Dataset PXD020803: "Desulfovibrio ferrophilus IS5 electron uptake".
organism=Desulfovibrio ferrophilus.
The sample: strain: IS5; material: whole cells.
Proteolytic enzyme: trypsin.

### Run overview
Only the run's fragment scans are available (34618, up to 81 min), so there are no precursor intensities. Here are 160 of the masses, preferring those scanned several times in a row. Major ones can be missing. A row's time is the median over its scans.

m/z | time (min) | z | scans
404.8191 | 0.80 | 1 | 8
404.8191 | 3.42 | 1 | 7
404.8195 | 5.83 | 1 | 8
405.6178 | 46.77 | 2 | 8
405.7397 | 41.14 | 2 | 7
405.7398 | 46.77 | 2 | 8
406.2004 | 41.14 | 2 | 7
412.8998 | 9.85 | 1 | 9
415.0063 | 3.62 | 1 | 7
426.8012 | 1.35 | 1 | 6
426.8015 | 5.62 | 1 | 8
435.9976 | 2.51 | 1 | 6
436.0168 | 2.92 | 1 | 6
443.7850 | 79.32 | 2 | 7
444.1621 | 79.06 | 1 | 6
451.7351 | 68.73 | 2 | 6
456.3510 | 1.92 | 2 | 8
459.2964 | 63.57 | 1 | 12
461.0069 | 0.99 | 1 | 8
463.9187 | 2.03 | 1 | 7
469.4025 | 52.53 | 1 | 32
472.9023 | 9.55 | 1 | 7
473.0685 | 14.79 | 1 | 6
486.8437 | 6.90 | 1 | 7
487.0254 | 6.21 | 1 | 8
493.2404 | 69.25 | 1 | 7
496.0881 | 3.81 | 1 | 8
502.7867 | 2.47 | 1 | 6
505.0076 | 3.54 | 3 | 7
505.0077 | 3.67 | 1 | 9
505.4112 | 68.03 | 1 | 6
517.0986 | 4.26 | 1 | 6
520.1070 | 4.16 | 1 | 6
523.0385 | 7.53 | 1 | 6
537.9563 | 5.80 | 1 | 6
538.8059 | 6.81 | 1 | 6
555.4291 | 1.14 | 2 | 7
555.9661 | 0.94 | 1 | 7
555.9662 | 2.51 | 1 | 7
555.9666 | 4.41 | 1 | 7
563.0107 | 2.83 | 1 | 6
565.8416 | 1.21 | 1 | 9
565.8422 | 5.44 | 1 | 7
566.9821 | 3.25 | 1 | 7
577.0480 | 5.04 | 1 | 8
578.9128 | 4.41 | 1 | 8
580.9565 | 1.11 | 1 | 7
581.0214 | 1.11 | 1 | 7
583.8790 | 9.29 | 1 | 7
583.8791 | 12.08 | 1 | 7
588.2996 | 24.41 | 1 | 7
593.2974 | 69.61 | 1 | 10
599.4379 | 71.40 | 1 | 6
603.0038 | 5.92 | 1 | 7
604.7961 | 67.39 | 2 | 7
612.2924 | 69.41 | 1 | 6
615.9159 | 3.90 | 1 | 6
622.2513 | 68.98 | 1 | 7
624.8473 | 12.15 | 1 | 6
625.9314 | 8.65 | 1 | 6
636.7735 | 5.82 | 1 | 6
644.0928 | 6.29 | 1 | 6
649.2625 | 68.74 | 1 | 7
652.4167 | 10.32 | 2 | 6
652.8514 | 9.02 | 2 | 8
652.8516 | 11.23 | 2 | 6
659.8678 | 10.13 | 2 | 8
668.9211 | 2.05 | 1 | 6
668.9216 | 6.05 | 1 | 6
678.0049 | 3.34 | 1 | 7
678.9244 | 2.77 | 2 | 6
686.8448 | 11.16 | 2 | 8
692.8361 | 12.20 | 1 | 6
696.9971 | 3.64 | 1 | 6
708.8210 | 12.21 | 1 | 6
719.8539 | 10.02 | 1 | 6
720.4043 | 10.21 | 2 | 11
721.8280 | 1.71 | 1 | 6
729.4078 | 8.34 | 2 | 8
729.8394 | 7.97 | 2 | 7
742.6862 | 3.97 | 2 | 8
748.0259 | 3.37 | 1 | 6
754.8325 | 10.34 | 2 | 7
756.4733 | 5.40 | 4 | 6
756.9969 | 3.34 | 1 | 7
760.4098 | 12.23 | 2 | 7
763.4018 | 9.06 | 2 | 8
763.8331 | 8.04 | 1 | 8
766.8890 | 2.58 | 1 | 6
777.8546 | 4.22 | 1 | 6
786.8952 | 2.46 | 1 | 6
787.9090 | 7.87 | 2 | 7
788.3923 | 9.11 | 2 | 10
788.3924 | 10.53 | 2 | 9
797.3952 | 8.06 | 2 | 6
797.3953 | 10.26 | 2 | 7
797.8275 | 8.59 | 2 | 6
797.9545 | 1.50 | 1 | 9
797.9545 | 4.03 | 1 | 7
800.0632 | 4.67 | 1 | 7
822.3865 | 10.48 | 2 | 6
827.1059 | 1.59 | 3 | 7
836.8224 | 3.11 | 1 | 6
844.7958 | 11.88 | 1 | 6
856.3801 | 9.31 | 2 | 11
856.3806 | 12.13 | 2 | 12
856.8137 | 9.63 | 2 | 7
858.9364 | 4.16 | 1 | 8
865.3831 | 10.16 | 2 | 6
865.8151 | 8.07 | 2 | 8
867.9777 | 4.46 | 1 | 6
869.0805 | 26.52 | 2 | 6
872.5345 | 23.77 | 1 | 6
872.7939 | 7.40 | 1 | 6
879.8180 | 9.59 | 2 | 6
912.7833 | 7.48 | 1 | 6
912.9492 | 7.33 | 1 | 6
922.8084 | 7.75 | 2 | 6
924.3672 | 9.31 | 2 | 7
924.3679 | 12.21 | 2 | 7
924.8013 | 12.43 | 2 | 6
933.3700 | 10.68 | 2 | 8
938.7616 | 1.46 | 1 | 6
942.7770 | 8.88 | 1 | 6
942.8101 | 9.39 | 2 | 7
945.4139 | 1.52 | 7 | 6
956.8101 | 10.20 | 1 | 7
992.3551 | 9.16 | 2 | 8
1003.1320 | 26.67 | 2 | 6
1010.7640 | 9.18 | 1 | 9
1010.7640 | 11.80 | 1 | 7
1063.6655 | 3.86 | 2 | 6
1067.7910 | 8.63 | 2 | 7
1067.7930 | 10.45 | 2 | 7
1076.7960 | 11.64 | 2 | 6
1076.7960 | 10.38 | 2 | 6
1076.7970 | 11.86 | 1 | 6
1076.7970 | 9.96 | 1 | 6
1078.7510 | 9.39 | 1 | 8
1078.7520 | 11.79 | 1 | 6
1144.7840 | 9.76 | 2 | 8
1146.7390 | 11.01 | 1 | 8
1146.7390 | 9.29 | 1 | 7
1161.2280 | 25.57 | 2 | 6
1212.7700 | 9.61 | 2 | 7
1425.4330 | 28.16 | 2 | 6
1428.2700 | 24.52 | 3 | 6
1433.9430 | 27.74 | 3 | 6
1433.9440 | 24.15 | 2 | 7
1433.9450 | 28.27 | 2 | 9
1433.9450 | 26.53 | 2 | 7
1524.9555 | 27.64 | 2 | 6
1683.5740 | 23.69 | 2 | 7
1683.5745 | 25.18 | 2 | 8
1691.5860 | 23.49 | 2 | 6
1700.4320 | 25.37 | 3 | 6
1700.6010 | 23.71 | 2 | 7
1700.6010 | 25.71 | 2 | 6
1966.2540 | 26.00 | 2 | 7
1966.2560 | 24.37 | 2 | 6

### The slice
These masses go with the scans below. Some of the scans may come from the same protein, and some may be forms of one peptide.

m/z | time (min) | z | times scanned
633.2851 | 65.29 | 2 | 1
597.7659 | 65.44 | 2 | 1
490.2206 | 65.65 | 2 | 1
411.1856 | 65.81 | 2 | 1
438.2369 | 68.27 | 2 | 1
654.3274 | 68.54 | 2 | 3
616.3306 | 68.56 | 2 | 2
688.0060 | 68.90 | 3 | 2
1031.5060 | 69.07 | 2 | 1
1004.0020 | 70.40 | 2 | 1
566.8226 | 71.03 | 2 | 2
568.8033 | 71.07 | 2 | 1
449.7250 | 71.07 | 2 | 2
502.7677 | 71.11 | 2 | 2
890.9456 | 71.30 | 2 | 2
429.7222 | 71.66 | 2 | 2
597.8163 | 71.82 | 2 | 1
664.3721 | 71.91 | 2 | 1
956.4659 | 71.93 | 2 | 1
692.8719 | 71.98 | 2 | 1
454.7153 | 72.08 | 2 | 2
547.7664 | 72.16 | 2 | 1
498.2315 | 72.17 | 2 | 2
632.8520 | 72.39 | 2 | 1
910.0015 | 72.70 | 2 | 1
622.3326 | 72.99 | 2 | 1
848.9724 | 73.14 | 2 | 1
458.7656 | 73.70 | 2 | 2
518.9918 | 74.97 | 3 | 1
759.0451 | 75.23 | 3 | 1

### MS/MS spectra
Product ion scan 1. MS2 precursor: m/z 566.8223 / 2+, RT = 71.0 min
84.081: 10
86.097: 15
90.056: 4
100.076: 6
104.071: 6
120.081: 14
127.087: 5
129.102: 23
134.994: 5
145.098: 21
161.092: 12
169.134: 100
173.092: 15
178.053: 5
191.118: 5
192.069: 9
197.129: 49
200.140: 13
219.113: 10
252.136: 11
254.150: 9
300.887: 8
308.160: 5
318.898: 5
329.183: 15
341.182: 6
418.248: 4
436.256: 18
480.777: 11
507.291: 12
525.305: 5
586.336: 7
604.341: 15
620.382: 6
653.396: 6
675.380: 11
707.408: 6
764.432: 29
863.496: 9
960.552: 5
First choice: ATPVGSIAKFAA
ID confidence: 99%
Lower-ranked matches: n/a
Fragment annotation: {"y8": 764.43, "a2": 145.10, "y4": 436.26, "b2": 173.09, "imm. L/I": 86.10, "int(GSIA)": 329.18, "imm. F": 120.08, "y2": 161.09, "y5": 507.29, "y10^2": 480.78, "b3-H2O": 252.14, "imm. K-NH3": 84.08, "int(PVG)": 254.15, "y9": 863.50, "y7": 707.41, "y6": 620.38, "int(PVGS)": 341.18, "y10": 960.55, "y3": 308.16, "int(PVGSIA)": 525.31, "y1": 90.06, "y4-H2O": 418.25}

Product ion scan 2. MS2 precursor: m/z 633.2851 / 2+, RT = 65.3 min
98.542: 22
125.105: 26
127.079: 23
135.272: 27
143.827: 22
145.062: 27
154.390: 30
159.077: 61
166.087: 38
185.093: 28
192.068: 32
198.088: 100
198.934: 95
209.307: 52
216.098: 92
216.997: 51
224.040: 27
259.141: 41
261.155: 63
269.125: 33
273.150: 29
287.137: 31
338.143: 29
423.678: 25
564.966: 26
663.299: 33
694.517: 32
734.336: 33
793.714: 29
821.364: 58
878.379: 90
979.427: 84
First choice: ASGATGSASAEDGGK
ID confidence: 99%
Lower-ranked matches: n/a
Fragment annotation: {"b3-H2O": 198.09, "b3": 216.10, "y10": 878.38, "y11": 979.43, "y3": 261.16, "b2": 159.08, "y9": 821.36, "a4": 259.14, "y8": 734.34, "y7": 663.30, "b4-H2O": 269.13, "b4": 287.14, "int(SG)": 145.06}

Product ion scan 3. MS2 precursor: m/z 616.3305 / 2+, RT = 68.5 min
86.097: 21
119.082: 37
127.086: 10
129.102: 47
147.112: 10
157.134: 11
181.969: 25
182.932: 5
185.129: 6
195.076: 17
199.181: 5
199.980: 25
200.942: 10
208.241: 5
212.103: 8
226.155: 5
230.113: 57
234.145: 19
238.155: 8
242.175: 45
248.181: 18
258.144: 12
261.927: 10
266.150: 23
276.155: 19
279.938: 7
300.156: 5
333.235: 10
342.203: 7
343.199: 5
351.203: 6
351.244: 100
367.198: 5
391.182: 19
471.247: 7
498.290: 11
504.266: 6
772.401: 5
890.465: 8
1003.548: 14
First choice: TQLEQDLAVKS
ID confidence: 40%
Lower-ranked matches: other (60%)
Fragment annotation: {"b2": 230.11, "imm. L/I": 86.10, "y2": 234.15, "b2-H2O": 212.10, "b3": 343.20}

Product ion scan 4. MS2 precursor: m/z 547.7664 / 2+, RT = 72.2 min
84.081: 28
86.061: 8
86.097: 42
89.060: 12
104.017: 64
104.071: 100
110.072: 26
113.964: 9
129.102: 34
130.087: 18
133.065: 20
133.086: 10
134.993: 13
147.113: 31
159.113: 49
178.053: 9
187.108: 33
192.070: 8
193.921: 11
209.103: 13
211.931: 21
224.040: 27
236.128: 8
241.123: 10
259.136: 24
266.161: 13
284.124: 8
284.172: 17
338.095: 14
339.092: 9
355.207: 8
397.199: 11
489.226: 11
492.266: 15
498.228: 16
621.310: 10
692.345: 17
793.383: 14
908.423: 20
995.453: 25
First choice: VSDTAEHAHK
ID confidence: 99%
Lower-ranked matches: n/a
Fragment annotation: {"a2": 159.11, "y1-H2O": 129.10, "b2": 187.11, "y1": 147.11, "imm. K-NH3": 84.08, "imm. H": 110.07, "y9": 995.45, "y8": 908.42, "y1-NH3": 130.09, "y6": 692.35, "y2": 284.17, "y9^2": 498.23, "y4": 492.27, "y7": 793.38, "y2-H2O": 266.16, "y7^2": 397.20, "y9-H2O^2": 489.23, "y5": 621.31, "b3-H2O": 284.12, "y3": 355.21}

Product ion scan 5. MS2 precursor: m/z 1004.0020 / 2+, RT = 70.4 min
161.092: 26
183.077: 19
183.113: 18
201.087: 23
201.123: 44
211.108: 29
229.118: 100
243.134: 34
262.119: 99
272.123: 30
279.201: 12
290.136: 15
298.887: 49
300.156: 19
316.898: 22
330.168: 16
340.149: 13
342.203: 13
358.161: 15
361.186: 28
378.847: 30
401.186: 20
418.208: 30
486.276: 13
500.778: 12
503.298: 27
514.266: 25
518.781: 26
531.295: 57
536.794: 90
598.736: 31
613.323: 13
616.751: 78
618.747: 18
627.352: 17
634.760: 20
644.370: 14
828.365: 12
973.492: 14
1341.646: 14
First choice: FNVGIIDDVTNTSLEVEAA
ID confidence: 90%
Lower-ranked matches: n/a
Fragment annotation: {"b2": 262.12, "b5": 531.30, "b4": 418.21, "y3-H2O": 272.12, "b3": 361.19, "a5": 503.30, "y2": 161.09, "b5-NH3": 514.27, "b4-NH3": 401.19, "int(VEA)": 300.16, "b6-NH3": 627.35, "int(SLE)": 330.17, "y3": 290.14, "int(EVE)": 358.16, "b6": 644.37, "b9": 973.49, "int(IID)": 342.20, "int(EVE-H2O)": 340.15, "y6-H2O": 613.32}

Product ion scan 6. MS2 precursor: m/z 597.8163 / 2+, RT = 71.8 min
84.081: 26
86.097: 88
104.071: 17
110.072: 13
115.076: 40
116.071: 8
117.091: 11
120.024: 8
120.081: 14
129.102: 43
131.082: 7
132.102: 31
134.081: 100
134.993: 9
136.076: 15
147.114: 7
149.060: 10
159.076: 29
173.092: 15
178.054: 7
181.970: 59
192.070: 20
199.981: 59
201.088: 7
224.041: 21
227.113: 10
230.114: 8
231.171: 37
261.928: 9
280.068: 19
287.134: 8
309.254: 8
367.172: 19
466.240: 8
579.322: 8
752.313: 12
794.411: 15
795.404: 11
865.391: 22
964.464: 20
First choice: SKEEYDLVVL
ID confidence: 70%
Lower-ranked matches: other (30%)
Fragment annotation: {"imm. L/I": 86.10, "y2": 231.17, "y1": 132.10, "imm. K-NH3": 84.08, "b7": 865.39, "b8": 964.46, "imm. Y": 136.08, "b6": 752.31}

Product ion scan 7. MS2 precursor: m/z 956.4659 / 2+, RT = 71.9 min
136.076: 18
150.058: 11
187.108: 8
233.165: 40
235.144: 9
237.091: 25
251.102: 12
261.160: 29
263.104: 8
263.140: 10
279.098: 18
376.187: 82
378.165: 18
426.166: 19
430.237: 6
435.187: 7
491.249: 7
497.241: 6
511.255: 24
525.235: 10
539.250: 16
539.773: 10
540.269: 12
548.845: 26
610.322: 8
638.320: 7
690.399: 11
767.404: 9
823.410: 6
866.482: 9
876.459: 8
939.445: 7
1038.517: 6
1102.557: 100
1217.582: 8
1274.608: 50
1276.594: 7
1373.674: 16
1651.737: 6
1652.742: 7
First choice: LFDYVGDPEADRVVVSM
ID confidence: 99%
Lower-ranked matches: n/a
Fragment annotation: {"y10": 1102.56, "b3": 376.19, "y12": 1274.61, "a2": 233.17, "b2": 261.16, "y2": 237.09, "a4": 511.26, "int(FDY)": 426.17, "int(DYV)": 378.17, "int(DY)": 279.10, "imm. Y": 136.08, "y13": 1373.67, "b4": 539.25, "int(DY-CO)": 251.10, "y1": 150.06, "y6": 690.40, "int(YV)": 263.14, "int(FDYV)": 525.24, "int(YV-CO)": 235.14, "int(VS)": 187.11, "y11": 1217.58, "int(FD)": 263.10, "a5": 610.32, "y8": 876.46, "int(DYVG)": 435.19, "b5": 638.32}

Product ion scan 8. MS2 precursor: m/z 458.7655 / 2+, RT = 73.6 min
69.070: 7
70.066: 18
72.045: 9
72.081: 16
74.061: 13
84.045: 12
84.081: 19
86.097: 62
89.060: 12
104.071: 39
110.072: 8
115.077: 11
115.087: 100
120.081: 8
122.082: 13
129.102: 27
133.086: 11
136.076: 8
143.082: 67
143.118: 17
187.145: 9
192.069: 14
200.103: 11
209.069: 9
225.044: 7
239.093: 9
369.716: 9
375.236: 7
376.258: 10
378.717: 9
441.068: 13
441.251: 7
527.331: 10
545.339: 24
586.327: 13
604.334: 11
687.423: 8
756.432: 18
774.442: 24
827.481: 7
First choice: AAGLSLRTGA
ID confidence: 45%
Lower-ranked matches: other (55%)
Fragment annotation: {"a2": 115.09, "b2": 143.08, "imm. L/I": 86.10, "y8": 774.44, "y8-H2O": 756.43, "y6-H2O": 586.33, "imm. T": 74.06, "y6": 604.33, "b3": 200.10, "y1-H2O": 72.05, "y8-H2O^2": 378.72, "b9": 827.48}

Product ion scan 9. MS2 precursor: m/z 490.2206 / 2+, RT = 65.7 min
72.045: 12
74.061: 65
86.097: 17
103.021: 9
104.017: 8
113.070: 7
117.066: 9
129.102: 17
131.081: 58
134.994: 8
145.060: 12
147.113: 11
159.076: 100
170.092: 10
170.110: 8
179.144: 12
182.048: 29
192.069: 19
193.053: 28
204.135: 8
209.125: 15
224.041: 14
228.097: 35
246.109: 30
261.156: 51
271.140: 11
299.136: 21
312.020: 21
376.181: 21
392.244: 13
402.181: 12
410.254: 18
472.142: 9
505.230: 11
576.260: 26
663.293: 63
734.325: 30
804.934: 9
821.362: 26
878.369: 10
Against scan 2, this peptide measures about 286.13 Da lighter. Recurring here: that scan's y3, y7, y8, y9 and y10.
First choice: TGSASAEDGGK
ID confidence: 99%
Lower-ranked matches: n/a
Fragment annotation: {"b2": 159.08, "a1": 74.06, "y7": 663.29, "a2": 131.08, "y3": 261.16, "b3-H2O": 228.10, "y8": 734.33, "b3": 246.11, "y6": 576.26, "y9": 821.36, "b4-H2O": 299.14, "y4": 376.18, "y1-H2O": 129.10, "y9-H2O^2": 402.18, "int(GS)": 145.06, "y5": 505.23, "y1": 147.11, "y10": 878.37, "int(GS-CO)": 117.07, "y2": 204.14}

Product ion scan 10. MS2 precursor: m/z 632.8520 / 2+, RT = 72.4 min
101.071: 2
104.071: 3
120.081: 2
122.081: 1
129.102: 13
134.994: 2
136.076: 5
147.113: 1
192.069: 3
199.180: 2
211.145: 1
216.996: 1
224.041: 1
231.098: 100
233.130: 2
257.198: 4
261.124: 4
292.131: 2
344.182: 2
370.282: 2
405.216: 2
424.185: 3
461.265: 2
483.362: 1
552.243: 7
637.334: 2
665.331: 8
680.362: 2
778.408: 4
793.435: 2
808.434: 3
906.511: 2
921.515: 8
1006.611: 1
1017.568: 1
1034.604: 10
First choice: KKPYYQIIPD
ID confidence: 65%
Lower-ranked matches: other (35%)
Fragment annotation: {"y2": 231.10, "b8": 1034.60, "int(PYYQI)": 665.33, "b7": 921.52, "int(PYYQ)": 552.24, "imm. Y": 136.08, "b2": 257.20, "int(PY)": 261.12, "int(PYY)": 424.19, "b6": 808.43, "int(YQ)": 292.13, "y3": 344.18, "int(YQI)": 405.22, "int(PY-CO)": 233.13, "b7^2": 461.27, "imm. Q": 101.07, "int(IP)": 211.15, "b8-NH3": 1017.57, "a8": 1006.61}

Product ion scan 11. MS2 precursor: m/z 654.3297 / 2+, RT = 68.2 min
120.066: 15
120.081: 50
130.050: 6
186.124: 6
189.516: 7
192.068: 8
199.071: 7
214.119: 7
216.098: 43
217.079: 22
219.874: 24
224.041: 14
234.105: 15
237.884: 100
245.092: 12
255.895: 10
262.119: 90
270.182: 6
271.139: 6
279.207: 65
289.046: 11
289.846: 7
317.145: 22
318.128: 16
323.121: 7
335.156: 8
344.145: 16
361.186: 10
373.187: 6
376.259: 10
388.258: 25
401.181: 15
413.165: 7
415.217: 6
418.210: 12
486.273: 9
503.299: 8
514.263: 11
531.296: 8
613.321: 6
Relative to scan 5, this peptide measures about 699.34 Da lighter. Recurring here: that scan's b2, b3, b4 and b5.
First choice: FNVGIIDDVTNT
ID confidence: 99%
Lower-ranked matches: n/a
Fragment annotation: {"b2": 262.12, "imm. F": 120.08, "y2-H2O": 216.10, "y3-H2O": 317.15, "y2-NH3": 217.08, "y3-NH3": 318.13, "int(IDD)": 344.15, "y2": 234.11, "b4-NH3": 401.18, "y1": 120.07, "b4": 418.21, "b2-NH3": 245.09, "b5-NH3": 514.26, "b3": 361.19, "y3": 335.16, "a5": 503.30, "b5": 531.30, "int(NV)": 214.12, "int(VGI)": 270.18, "int(NV-CO)": 186.12, "int(NVG)": 271.14}

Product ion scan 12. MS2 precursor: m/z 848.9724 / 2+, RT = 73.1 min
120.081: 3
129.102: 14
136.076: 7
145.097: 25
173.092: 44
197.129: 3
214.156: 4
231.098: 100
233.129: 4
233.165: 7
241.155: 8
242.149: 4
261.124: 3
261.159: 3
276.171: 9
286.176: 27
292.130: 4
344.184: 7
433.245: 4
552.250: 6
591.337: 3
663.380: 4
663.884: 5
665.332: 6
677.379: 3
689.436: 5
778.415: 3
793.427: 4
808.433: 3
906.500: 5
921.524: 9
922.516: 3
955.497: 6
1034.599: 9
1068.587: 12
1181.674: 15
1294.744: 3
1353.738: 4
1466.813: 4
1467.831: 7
First choice: TAIFKKPYYQIIPD
ID confidence: 70%
Lower-ranked matches: other (30%)
Fragment annotation: {"y2": 231.10, "b2": 173.09, "b3": 286.18, "a2": 145.10, "int(FK)": 276.17, "y3": 344.18, "int(IF-CO)": 233.17, "imm. Y": 136.08, "int(PYYQI)": 665.33, "b6": 689.44, "int(YQ)": 292.13, "b4": 433.25, "int(QI)": 242.15, "int(PY-CO)": 233.13, "int(QI-CO)": 214.16, "int(IF)": 261.16, "imm. F": 120.08, "int(PY)": 261.12, "b11^2": 677.38, "int(PYYQII)": 778.42}

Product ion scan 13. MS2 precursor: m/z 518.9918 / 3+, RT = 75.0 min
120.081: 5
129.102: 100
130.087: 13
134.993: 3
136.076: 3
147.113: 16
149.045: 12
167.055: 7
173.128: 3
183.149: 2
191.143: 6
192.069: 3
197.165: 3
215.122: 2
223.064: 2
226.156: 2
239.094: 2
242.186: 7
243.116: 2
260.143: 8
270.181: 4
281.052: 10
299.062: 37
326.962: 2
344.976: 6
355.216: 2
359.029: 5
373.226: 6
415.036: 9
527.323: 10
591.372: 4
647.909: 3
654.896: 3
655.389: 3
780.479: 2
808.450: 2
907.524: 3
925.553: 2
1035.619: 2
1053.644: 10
First choice: MKLKPLNDRVLVK via the M+1 peak
ID confidence: 90%
Lower-ranked matches: n/a
Fragment annotation: {"y1-H2O": 129.10, "y1": 147.11, "y1-NH3": 130.09, "y9": 1053.64, "y9^2": 527.32, "b2": 260.14, "b3": 373.23, "y10^2": 591.37, "y11^2": 647.91, "b11^2": 654.90, "b3-H2O": 355.22, "b2-NH3": 243.12}

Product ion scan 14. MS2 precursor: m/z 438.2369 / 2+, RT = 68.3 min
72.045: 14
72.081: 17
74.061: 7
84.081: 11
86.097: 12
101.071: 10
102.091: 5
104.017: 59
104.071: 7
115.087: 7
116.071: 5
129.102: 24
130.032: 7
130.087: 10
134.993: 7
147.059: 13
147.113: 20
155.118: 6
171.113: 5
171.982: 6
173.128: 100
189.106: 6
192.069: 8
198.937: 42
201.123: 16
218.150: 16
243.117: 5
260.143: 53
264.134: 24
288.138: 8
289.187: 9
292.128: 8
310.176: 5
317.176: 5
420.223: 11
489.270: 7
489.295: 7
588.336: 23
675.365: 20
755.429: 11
First choice: C[+71.0371]IVAEAAK
ID confidence: 90%
Lower-ranked matches: n/a
Fragment annotation: {"a2": 260.14, "y1-H2O": 129.10, "y6": 588.34, "y1": 147.11, "imm. V": 72.08, "y2-NH3": 201.12, "y2": 218.15, "a1": 147.06, "imm. L/I": 86.10, "imm. K-NH3": 84.08, "y1-NH3": 130.09, "y3": 289.19, "b2": 288.14, "y5": 489.27}

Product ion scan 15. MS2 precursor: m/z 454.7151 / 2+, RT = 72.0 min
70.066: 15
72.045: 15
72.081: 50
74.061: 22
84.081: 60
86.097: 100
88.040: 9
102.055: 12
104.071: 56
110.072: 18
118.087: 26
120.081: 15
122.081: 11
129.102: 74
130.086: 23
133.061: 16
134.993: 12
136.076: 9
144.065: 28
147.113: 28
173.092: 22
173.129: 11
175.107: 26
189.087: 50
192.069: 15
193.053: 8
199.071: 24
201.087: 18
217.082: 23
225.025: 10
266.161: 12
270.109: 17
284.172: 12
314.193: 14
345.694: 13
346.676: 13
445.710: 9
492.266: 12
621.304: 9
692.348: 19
Compared with scan 4, this peptide measures about 186.10 Da lighter. Shared peaks include that scan's y1, y2, y4, y5 and y6.
First choice: DTAEHAHK
ID confidence: 99%
Lower-ranked matches: n/a
Fragment annotation: {"y1-H2O": 129.10, "imm. K-NH3": 84.08, "a2": 189.09, "y1": 147.11, "b2-H2O": 199.07, "y1-NH3": 130.09, "b2": 217.08, "imm. T": 74.06, "y6": 692.35, "imm. H": 110.07, "b3-H2O": 270.11, "y6^2": 346.68, "y2-H2O": 266.16, "y4": 492.27, "y2": 284.17, "imm. E": 102.06, "a1": 88.04, "y5": 621.30, "precursor-H2O^2": 445.71}

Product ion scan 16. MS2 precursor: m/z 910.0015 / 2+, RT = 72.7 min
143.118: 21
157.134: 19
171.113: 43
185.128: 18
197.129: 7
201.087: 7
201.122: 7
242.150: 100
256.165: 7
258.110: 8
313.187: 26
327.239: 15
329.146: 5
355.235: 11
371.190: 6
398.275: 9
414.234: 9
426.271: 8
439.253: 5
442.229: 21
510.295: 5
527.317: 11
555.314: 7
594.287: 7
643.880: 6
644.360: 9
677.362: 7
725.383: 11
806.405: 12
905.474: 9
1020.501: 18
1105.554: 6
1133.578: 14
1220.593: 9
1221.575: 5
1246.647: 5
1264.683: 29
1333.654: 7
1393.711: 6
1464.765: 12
First choice: GIAIAEPTIVEHEVDIL
ID confidence: 90%
Lower-ranked matches: n/a
Fragment annotation: {"b3": 242.15, "b2": 171.11, "y11": 1264.68, "a2": 143.12, "int(IA-CO)": 157.13, "int(IA)": 185.13, "a4": 327.24, "y13": 1464.77, "a6": 527.32, "b4": 355.24, "y6": 725.38, "a5": 398.28, "b5": 426.27, "int(AE)": 201.09, "int(PTIVEH)": 677.36, "int(AIA)": 256.17, "b6": 555.31, "y12": 1393.71}

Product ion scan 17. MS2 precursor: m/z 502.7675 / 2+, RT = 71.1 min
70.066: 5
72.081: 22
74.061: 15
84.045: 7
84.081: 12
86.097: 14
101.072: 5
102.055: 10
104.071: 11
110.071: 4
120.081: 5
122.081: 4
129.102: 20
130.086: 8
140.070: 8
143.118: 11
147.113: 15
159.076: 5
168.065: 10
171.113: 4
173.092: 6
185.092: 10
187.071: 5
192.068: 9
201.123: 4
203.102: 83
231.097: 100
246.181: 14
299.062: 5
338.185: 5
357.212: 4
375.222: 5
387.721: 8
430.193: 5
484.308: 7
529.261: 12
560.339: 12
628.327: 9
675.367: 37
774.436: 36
First choice: TEVN[Deamidated]GKEVK
ID confidence: 99%
Lower-ranked matches: n/a
Fragment annotation: {"b2": 231.10, "a2": 203.10, "y6": 675.37, "y7": 774.44, "imm. V": 72.08, "y1-H2O": 129.10, "a1": 74.06, "y1": 147.11, "y2": 246.18, "imm. K-NH3": 84.08, "y5": 560.34, "imm. E": 102.06, "y1-NH3": 130.09, "y7^2": 387.72, "imm. E-H2O": 84.05, "int(N[Deamidated]GKE)": 430.19, "y6^2": 338.19, "y3": 375.22, "y3-H2O": 357.21}

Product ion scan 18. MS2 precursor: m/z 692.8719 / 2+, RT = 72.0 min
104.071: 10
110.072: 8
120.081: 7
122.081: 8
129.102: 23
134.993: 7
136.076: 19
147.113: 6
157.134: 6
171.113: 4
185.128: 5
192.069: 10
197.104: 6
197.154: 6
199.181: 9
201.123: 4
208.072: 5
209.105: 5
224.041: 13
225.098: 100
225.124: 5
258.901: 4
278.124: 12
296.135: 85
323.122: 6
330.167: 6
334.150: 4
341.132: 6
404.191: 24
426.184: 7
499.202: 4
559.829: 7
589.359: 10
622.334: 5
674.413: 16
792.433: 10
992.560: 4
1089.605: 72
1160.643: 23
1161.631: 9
First choice: SHAPTVVAGRYGLG
ID confidence: 90%
Lower-ranked matches: n/a
Fragment annotation: {"b2": 225.10, "b3": 296.14, "y11": 1089.61, "y12": 1160.64, "imm. Y": 136.08, "b3-H2O": 278.12, "y8": 792.43, "imm. H": 110.07, "a2": 197.10, "int(HA)": 209.11, "y6": 622.33, "int(TV)": 201.12, "y10": 992.56, "y2-H2O": 171.11}

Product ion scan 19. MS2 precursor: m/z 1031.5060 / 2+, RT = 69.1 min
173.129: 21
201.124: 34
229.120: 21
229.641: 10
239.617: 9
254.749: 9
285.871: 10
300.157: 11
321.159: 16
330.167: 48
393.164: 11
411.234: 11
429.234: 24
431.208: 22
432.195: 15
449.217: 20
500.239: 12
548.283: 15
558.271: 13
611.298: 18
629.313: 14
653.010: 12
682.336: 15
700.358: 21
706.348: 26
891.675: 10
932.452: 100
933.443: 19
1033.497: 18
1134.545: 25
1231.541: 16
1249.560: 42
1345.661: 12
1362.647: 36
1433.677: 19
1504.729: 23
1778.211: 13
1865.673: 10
First choice: SLEVEAALDTTPEGTVQC[+71.0371]K
ID confidence: 90%
Lower-ranked matches: n/a
Fragment annotation: {"y8": 932.45, "b3": 330.17, "y11": 1249.56, "y12": 1362.65, "b2": 201.12, "y6": 706.35, "y10": 1134.55, "b4": 429.23, "y14": 1504.73, "y3-H2O": 431.21, "b7": 700.36, "a2": 173.13, "int(EV)": 229.12, "y3": 449.22, "y13": 1433.68, "y9": 1033.50, "b6-H2O": 611.30, "y11-H2O": 1231.54, "y2": 321.16, "b7-H2O": 682.34, "y3-NH3": 432.20, "y4": 548.28, "b6": 629.31, "b5": 558.27, "int(VEA)": 300.16}

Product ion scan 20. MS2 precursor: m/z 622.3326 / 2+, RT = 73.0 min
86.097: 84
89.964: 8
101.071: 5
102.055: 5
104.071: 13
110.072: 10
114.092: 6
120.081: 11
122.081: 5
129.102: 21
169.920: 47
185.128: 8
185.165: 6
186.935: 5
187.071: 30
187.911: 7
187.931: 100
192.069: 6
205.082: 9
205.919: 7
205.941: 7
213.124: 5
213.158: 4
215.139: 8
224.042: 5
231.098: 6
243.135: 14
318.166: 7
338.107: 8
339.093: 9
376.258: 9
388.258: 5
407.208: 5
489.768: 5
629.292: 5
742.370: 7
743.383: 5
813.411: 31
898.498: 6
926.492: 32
First choice: REDDILAIIEG
ID confidence: 99%
Lower-ranked matches: n/a
Fragment annotation: {"imm. L/I": 86.10, "b8": 926.49, "b7": 813.41, "y2-H2O": 187.07, "y2": 205.08, "b6": 742.37, "y3": 318.17, "a8": 898.50, "b5": 629.29, "b7^2": 407.21, "imm. E": 102.06}

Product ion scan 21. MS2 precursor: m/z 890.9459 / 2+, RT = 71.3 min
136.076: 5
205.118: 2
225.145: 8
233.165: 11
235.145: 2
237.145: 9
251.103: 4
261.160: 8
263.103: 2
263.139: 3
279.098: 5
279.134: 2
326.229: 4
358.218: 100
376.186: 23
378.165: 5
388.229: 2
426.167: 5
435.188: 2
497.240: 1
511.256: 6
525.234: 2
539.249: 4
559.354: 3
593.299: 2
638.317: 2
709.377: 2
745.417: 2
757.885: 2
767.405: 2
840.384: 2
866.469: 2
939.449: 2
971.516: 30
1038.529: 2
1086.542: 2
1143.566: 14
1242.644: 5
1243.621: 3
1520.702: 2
Compared with scan 7, this peptide measures about 131.04 Da lighter. Recurring here: scan 7's b2, b3, b4 and b5. Moved by the same mass: that scan's y6 to 559.35 (y5 here), y8 to 745.42 (y7 here), y10 to 971.52 (y9 here), y11 to 1086.54 (y10 here), y12 to 1143.57 (y11 here).
First choice: LFDYVGDPEADRVVVS
ID confidence: 99%
Lower-ranked matches: n/a
Fragment annotation: {"y9": 971.52, "b3": 376.19, "y11": 1143.57, "a2": 233.17, "b2": 261.16, "a4": 511.26, "int(DYV)": 378.17, "imm. Y": 136.08, "int(FDY)": 426.17, "b4": 539.25, "y5": 559.35, "y10": 1086.54, "int(FDYV)": 525.23, "y7": 745.42, "y2": 205.12, "int(DYVG)": 435.19, "b5": 638.32}

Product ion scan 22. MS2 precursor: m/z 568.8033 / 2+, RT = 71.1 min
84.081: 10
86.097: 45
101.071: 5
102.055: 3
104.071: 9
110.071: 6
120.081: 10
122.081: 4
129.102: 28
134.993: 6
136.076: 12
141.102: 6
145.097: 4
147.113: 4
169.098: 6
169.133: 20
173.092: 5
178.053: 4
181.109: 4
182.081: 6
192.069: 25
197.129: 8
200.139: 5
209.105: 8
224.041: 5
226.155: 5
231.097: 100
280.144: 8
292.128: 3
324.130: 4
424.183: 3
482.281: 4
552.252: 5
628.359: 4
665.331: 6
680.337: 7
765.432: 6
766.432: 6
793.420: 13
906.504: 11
First choice: KPYYQIIPD
ID confidence: 95%
Lower-ranked matches: n/a
Fragment annotation: {"y2": 231.10, "imm. L/I": 86.10, "b6": 793.42, "imm. Y": 136.08, "b7": 906.50, "imm. K-NH3": 84.08, "b5": 680.34, "int(PYYQI)": 665.33, "imm. Q": 101.07, "b2": 226.16, "int(PYY)": 424.18, "int(YQ)": 292.13}

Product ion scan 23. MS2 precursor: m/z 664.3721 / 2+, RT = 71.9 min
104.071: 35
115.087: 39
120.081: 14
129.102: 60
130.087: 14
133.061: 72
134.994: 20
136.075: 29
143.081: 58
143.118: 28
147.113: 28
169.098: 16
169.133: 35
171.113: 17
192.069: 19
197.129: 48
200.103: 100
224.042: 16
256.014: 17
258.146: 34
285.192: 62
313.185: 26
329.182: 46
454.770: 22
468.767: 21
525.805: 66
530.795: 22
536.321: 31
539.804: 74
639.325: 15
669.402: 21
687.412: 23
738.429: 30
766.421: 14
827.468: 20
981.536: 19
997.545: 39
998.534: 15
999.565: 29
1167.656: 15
First choice: AAGLSLRTGATPVN
ID confidence: 99%
Lower-ranked matches: n/a
Fragment annotation: {"b3": 200.10, "b12-H2O^2": 539.80, "y1": 133.06, "a4": 285.19, "b2": 143.08, "int(PV)": 197.13, "y3": 329.18, "a2": 115.09, "y10-H2O": 997.55, "int(PV-CO)": 169.13, "int(GLS)": 258.15, "b11": 999.57, "int(GL-CO)": 143.12, "b4": 313.19, "b7": 669.40, "b9": 827.47, "b11-H2O": 981.54, "int(GL)": 171.11, "y10-NH3": 998.53, "y12-H2O": 1167.66}

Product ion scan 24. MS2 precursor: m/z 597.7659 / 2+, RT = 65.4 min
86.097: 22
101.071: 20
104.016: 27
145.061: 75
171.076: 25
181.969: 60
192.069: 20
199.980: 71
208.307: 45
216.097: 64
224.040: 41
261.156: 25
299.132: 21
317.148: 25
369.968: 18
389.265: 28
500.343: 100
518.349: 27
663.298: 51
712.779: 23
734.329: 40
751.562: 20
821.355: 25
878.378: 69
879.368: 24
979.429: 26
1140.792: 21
Compared with scan 2, the neutral mass is about 71.04 Da lighter. The peaks in common include that scan's y3, y7, y8, y9, y10 and y11. Shifted by that mass: scan 2's b3 to 145.06 (b2 here), b4 to 216.10 (b3 here).
First choice: SGATGSASAEDGGK
ID confidence: 99%
Lower-ranked matches: n/a
Fragment annotation: {"b2": 145.06, "y10": 878.38, "b3": 216.10, "y7": 663.30, "y8": 734.33, "y11": 979.43, "y9": 821.36, "y3": 261.16, "b4": 317.15, "b4-H2O": 299.13}

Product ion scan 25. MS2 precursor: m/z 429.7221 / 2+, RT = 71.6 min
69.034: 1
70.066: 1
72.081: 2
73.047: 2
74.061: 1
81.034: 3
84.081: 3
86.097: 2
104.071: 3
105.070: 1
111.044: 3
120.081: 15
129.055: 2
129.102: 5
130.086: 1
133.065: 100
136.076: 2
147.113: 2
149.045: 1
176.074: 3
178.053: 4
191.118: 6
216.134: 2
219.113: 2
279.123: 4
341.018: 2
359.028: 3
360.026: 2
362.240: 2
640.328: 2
First choice: unidentified

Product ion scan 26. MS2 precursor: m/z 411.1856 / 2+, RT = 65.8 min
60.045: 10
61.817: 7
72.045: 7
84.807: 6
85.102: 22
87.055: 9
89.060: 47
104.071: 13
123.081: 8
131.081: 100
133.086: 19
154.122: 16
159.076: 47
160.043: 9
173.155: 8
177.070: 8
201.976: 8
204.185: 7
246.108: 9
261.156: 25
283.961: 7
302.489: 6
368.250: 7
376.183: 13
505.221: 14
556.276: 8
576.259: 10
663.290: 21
Compared with scan 9, the neutral mass is about 158.07 Da lighter. Recurring here: that scan's y3, y4, y5, y6 and y7.
First choice: SASAEDGGK
ID confidence: 99%
Lower-ranked matches: n/a
Fragment annotation: {"a2": 131.08, "b2": 159.08, "y3": 261.16, "y7": 663.29, "y5": 505.22, "y4": 376.18, "a1": 60.05, "y6": 576.26, "b3": 246.11}

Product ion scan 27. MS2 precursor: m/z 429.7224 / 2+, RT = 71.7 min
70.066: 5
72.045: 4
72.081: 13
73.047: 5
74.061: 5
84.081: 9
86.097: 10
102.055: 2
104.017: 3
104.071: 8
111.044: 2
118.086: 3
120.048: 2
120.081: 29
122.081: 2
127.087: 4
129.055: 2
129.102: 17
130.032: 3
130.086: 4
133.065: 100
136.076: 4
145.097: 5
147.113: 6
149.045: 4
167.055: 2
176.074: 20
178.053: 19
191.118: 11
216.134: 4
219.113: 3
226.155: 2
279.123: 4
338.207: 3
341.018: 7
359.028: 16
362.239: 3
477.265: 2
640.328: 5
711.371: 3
First choice: FAYDSKK
ID confidence: 85%
Lower-ranked matches: other (15%)
Fragment annotation: {"imm. F": 120.08, "y1-H2O": 129.10, "a2": 191.12, "imm. K-NH3": 84.08, "y1": 147.11, "y5": 640.33, "y1-NH3": 130.09, "imm. Y": 136.08, "b2": 219.11, "y6": 711.37, "y3": 362.24, "y4": 477.27}

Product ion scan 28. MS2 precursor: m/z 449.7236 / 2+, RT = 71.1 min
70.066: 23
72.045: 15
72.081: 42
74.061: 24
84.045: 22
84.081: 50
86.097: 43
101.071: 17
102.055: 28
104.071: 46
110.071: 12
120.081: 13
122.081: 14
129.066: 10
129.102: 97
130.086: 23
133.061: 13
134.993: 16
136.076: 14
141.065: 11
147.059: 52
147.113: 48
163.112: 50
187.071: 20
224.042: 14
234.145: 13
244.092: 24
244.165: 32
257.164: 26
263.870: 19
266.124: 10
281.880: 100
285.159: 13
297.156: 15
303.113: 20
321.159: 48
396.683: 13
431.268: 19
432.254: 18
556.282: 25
First choice: ADGVGASGHK
ID confidence: 60%
Lower-ranked matches: other (40%)
Fragment annotation: {"y1-H2O": 129.10, "imm. K-NH3": 84.08, "y1": 147.11, "imm. V": 72.08, "y6": 556.28, "b3": 244.09, "y1-NH3": 130.09, "b2": 187.07, "imm. H": 110.07}

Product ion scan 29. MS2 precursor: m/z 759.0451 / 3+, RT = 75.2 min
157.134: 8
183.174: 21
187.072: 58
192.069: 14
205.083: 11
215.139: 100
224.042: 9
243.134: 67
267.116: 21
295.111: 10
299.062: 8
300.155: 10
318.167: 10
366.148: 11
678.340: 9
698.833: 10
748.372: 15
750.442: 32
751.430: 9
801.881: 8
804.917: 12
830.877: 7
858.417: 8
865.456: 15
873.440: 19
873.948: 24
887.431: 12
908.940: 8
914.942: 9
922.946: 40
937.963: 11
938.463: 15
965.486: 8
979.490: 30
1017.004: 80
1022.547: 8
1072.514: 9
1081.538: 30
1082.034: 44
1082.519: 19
Against scan 20, this peptide measures about 1031.46 Da heavier. The peaks in common include that scan's y2 and y3. Shifted by that mass, divided by the ion's charge: that scan's b7^2 to 922.95 (b16^2 here).
First choice: IEGTEHLVMREDDILAIIEG, carrying a sodium ion in place of a proton (+21.982 Da) at an undetermined site
ID confidence: 90%
Lower-ranked matches: n/a
Fragment annotation: {"a2": 215.14, "y18^2": 1017.00, "b2": 243.13, "y2-H2O": 187.07, "y19^2 13C": 1082.03, "b16^2": 922.95, "b17^2": 979.49, "y19^2": 1081.54, "y15^2 13C": 873.95, "y15^2": 873.44, "y13^2": 748.37, "y16^2 13C": 938.46, "y8": 865.46, "y14^2": 804.92, "b15^2": 887.43, "y2": 205.08, "y16^2": 937.96, "b3": 300.16, "y12^2": 698.83, "y3": 318.17, "y19-H2O^2": 1072.51, "y18^3": 678.34, "b14^2": 830.88}

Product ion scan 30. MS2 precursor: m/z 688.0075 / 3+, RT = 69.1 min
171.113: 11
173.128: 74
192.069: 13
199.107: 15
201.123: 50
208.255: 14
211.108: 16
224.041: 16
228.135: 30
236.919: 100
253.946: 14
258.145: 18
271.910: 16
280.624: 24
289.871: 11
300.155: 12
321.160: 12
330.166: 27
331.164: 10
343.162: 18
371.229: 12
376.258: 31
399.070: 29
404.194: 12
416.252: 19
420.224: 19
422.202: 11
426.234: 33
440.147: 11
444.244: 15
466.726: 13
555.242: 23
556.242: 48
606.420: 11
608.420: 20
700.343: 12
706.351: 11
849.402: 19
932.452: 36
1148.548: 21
The same neutral mass as scan 19, in a different charge state and at about the same time. The peaks in common include that scan's b2, b3, b7, y2, y6 and y8.
First choice: SLEVEAALDTTPEGTVQC[+71.0371]K
ID confidence: 85%
Lower-ranked matches: other (15%)
Fragment annotation: {"a2": 173.13, "b2": 201.12, "y8": 932.45, "b3": 330.17, "int(GTV)": 258.15, "y8^2": 466.73, "y2": 321.16, "b7": 700.34, "int(VEA)": 300.16, "y6": 706.35}

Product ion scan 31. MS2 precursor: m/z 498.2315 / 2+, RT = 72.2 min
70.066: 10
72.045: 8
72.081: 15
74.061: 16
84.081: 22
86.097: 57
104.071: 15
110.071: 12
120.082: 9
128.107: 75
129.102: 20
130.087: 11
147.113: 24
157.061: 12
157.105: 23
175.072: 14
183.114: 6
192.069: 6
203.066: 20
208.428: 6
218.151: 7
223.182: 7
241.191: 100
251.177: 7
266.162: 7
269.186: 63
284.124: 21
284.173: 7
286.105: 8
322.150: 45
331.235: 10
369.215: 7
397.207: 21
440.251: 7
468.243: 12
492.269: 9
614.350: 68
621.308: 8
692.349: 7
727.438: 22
Relative to scan 15, this peptide measures about 87.03 Da heavier. The peaks in common include scan 15's y1, y2, y4, y5 and y6.
First choice: SDTAEHAHK
ID confidence: 95%
Lower-ranked matches: n/a
Fragment annotation: {"y1": 147.11, "imm. K-NH3": 84.08, "y1-H2O": 129.10, "b2": 203.07, "imm. T": 74.06, "a2": 175.07, "imm. H": 110.07, "y1-NH3": 130.09, "y4": 492.27, "b3-H2O": 286.11, "y5": 621.31, "y6": 692.35, "y2": 284.17, "y2-H2O": 266.16}

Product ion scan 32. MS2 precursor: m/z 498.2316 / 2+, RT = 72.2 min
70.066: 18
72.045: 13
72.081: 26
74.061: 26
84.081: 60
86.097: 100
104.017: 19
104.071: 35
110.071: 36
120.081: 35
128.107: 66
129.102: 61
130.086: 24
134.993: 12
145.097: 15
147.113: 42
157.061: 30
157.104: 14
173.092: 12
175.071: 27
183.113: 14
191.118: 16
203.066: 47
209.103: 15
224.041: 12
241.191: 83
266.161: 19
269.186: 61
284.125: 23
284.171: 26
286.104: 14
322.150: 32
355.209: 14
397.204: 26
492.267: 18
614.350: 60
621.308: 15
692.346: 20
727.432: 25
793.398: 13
Same precursor as scan 31 and at about the same time. Recurring here: that scan's b2, y1, y2, y4, y5 and y6.
First choice: SDTAEHAHK
ID confidence: 99%
Lower-ranked matches: n/a
Fragment annotation: {"y1-H2O": 129.10, "imm. K-NH3": 84.08, "b2": 203.07, "y1": 147.11, "imm. H": 110.07, "a2": 175.07, "y7^2": 397.20, "imm. T": 74.06, "y2": 284.17, "y1-NH3": 130.09, "y6": 692.35, "y2-H2O": 266.16, "y4": 492.27, "y5": 621.31, "y3": 355.21, "b3-H2O": 286.10, "y7": 793.40}

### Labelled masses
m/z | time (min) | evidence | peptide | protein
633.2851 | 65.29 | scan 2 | ASGATGSASAEDGGK | Pyruvate:ferredoxin oxidoreductase (A0A2Z6B3I9)
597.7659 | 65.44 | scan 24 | SGATGSASAEDGGK | Pyruvate:ferredoxin oxidoreductase (A0A2Z6B3I9)
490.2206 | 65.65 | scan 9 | TGSASAEDGGK | Pyruvate:ferredoxin oxidoreductase (A0A2Z6B3I9)
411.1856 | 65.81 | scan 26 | SASAEDGGK | Pyruvate:ferredoxin oxidoreductase (A0A2Z6B3I9)
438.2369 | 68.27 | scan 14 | C[+71.0371]IVAEAAK | Adenylylsulfate reductase subunit alpha (A0A2Z6AZV2)
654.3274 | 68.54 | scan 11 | FNVGIIDDVTNT | Pyruvate:ferredoxin oxidoreductase (A0A2Z6B3I9)
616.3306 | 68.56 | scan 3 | TQLEQDLAVKS (only a guess) | Pyruvate:ferredoxin oxidoreductase (A0A2Z6B3I9), if the peptide is right
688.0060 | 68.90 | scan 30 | SLEVEAALDTTPEGTVQC[+71.0371]K | Pyruvate:ferredoxin oxidoreductase (A0A2Z6B3I9)
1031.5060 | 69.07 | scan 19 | SLEVEAALDTTPEGTVQC[+71.0371]K | Pyruvate:ferredoxin oxidoreductase (A0A2Z6B3I9)
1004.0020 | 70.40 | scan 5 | FNVGIIDDVTNTSLEVEAA | Pyruvate:ferredoxin oxidoreductase (A0A2Z6B3I9)
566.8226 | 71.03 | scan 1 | ATPVGSIAKFAA | Pyruvate:ferredoxin oxidoreductase (A0A2Z6B3I9)
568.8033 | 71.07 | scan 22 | KPYYQIIPD | Adenylylsulfate reductase subunit alpha (A0A2Z6AZV2)
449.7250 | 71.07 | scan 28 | ADGVGASGHK (uncertain) | Adenylylsulfate reductase subunit alpha (A0A2Z6AZV2), if the peptide is right
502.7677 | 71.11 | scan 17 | TEVN[Deamidated]GKEVK | Sulfite reductase, dissimilatory-type beta subunit (A0A2Z6B2Q5)
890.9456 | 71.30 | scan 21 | LFDYVGDPEADRVVVS | Pyruvate:ferredoxin oxidoreductase (A0A2Z6B3I9)
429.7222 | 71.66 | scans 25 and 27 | FAYDSKK | Pyruvate:ferredoxin oxidoreductase (A0A2Z6B3I9)
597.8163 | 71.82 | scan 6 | SKEEYDLVVL (uncertain) | Heterodisulfide reductase subunit A (A0A2Z6B008), if the peptide is right
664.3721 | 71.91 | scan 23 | AAGLSLRTGATPVN | Adenylylsulfate reductase subunit alpha (A0A2Z6AZV2)
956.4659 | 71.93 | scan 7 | LFDYVGDPEADRVVVSM | Pyruvate:ferredoxin oxidoreductase (A0A2Z6B3I9)
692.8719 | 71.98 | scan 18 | SHAPTVVAGRYGLG | Pyruvate:ferredoxin oxidoreductase (A0A2Z6B3I9)
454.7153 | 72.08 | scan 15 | DTAEHAHK | Pyruvate:ferredoxin oxidoreductase (A0A2Z6B3I9)
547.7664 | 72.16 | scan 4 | VSDTAEHAHK | Pyruvate:ferredoxin oxidoreductase (A0A2Z6B3I9)
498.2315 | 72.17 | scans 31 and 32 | SDTAEHAHK | Pyruvate:ferredoxin oxidoreductase (A0A2Z6B3I9)
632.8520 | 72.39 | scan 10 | KKPYYQIIPD (uncertain) | Adenylylsulfate reductase subunit alpha (A0A2Z6AZV2), if the peptide is right
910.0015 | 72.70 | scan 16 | GIAIAEPTIVEHEVDIL | Adenylylsulfate reductase subunit alpha (A0A2Z6AZV2)
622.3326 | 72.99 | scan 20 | REDDILAIIEG | groES
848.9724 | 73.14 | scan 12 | TAIFKKPYYQIIPD (uncertain) | Adenylylsulfate reductase subunit alpha (A0A2Z6AZV2), if the peptide is right
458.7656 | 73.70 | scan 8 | AAGLSLRTGA (only a guess) | Adenylylsulfate reductase subunit alpha (A0A2Z6AZV2), if the peptide is right
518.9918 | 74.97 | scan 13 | MKLKPLNDRVLVK via the M+1 peak | groES
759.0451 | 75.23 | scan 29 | IEGTEHLVMREDDILAIIEG with a sodium ion in place of a proton (+21.982 Da); the site is not settled | groES

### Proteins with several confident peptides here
- Scans 1, 2, 4, 5, 7, 9, 11, 15, 18, 19, 21, 24, 26, 27, 30, 31 and 32: 15 peptides of Pyruvate:ferredoxin oxidoreductase (DFE_3289, A0A2Z6B3I9). These scans cover residues 260-276, 352-365, 390-420, 452-458, 1006-1017, 1179-1193 and 1196-1205 of its 1217 residues. Scan 3 may belong here too.
- Scans 13, 20 and 29: 3 peptides of Co-chaperonin GroES (groES, A0A2Z6B311). These scans cover residues 1-13 and 77-96 of its 96 residues.
- Scans 14, 16, 22 and 23: 4 peptides of Adenylylsulfate reductase subunit alpha (DFE_2056, A0A2Z6AZV2). These scans cover residues 12-28, 144-157, 172-179 and 656-664 of its 664 residues. Scans 8, 10, 12 and 28 may belong here too.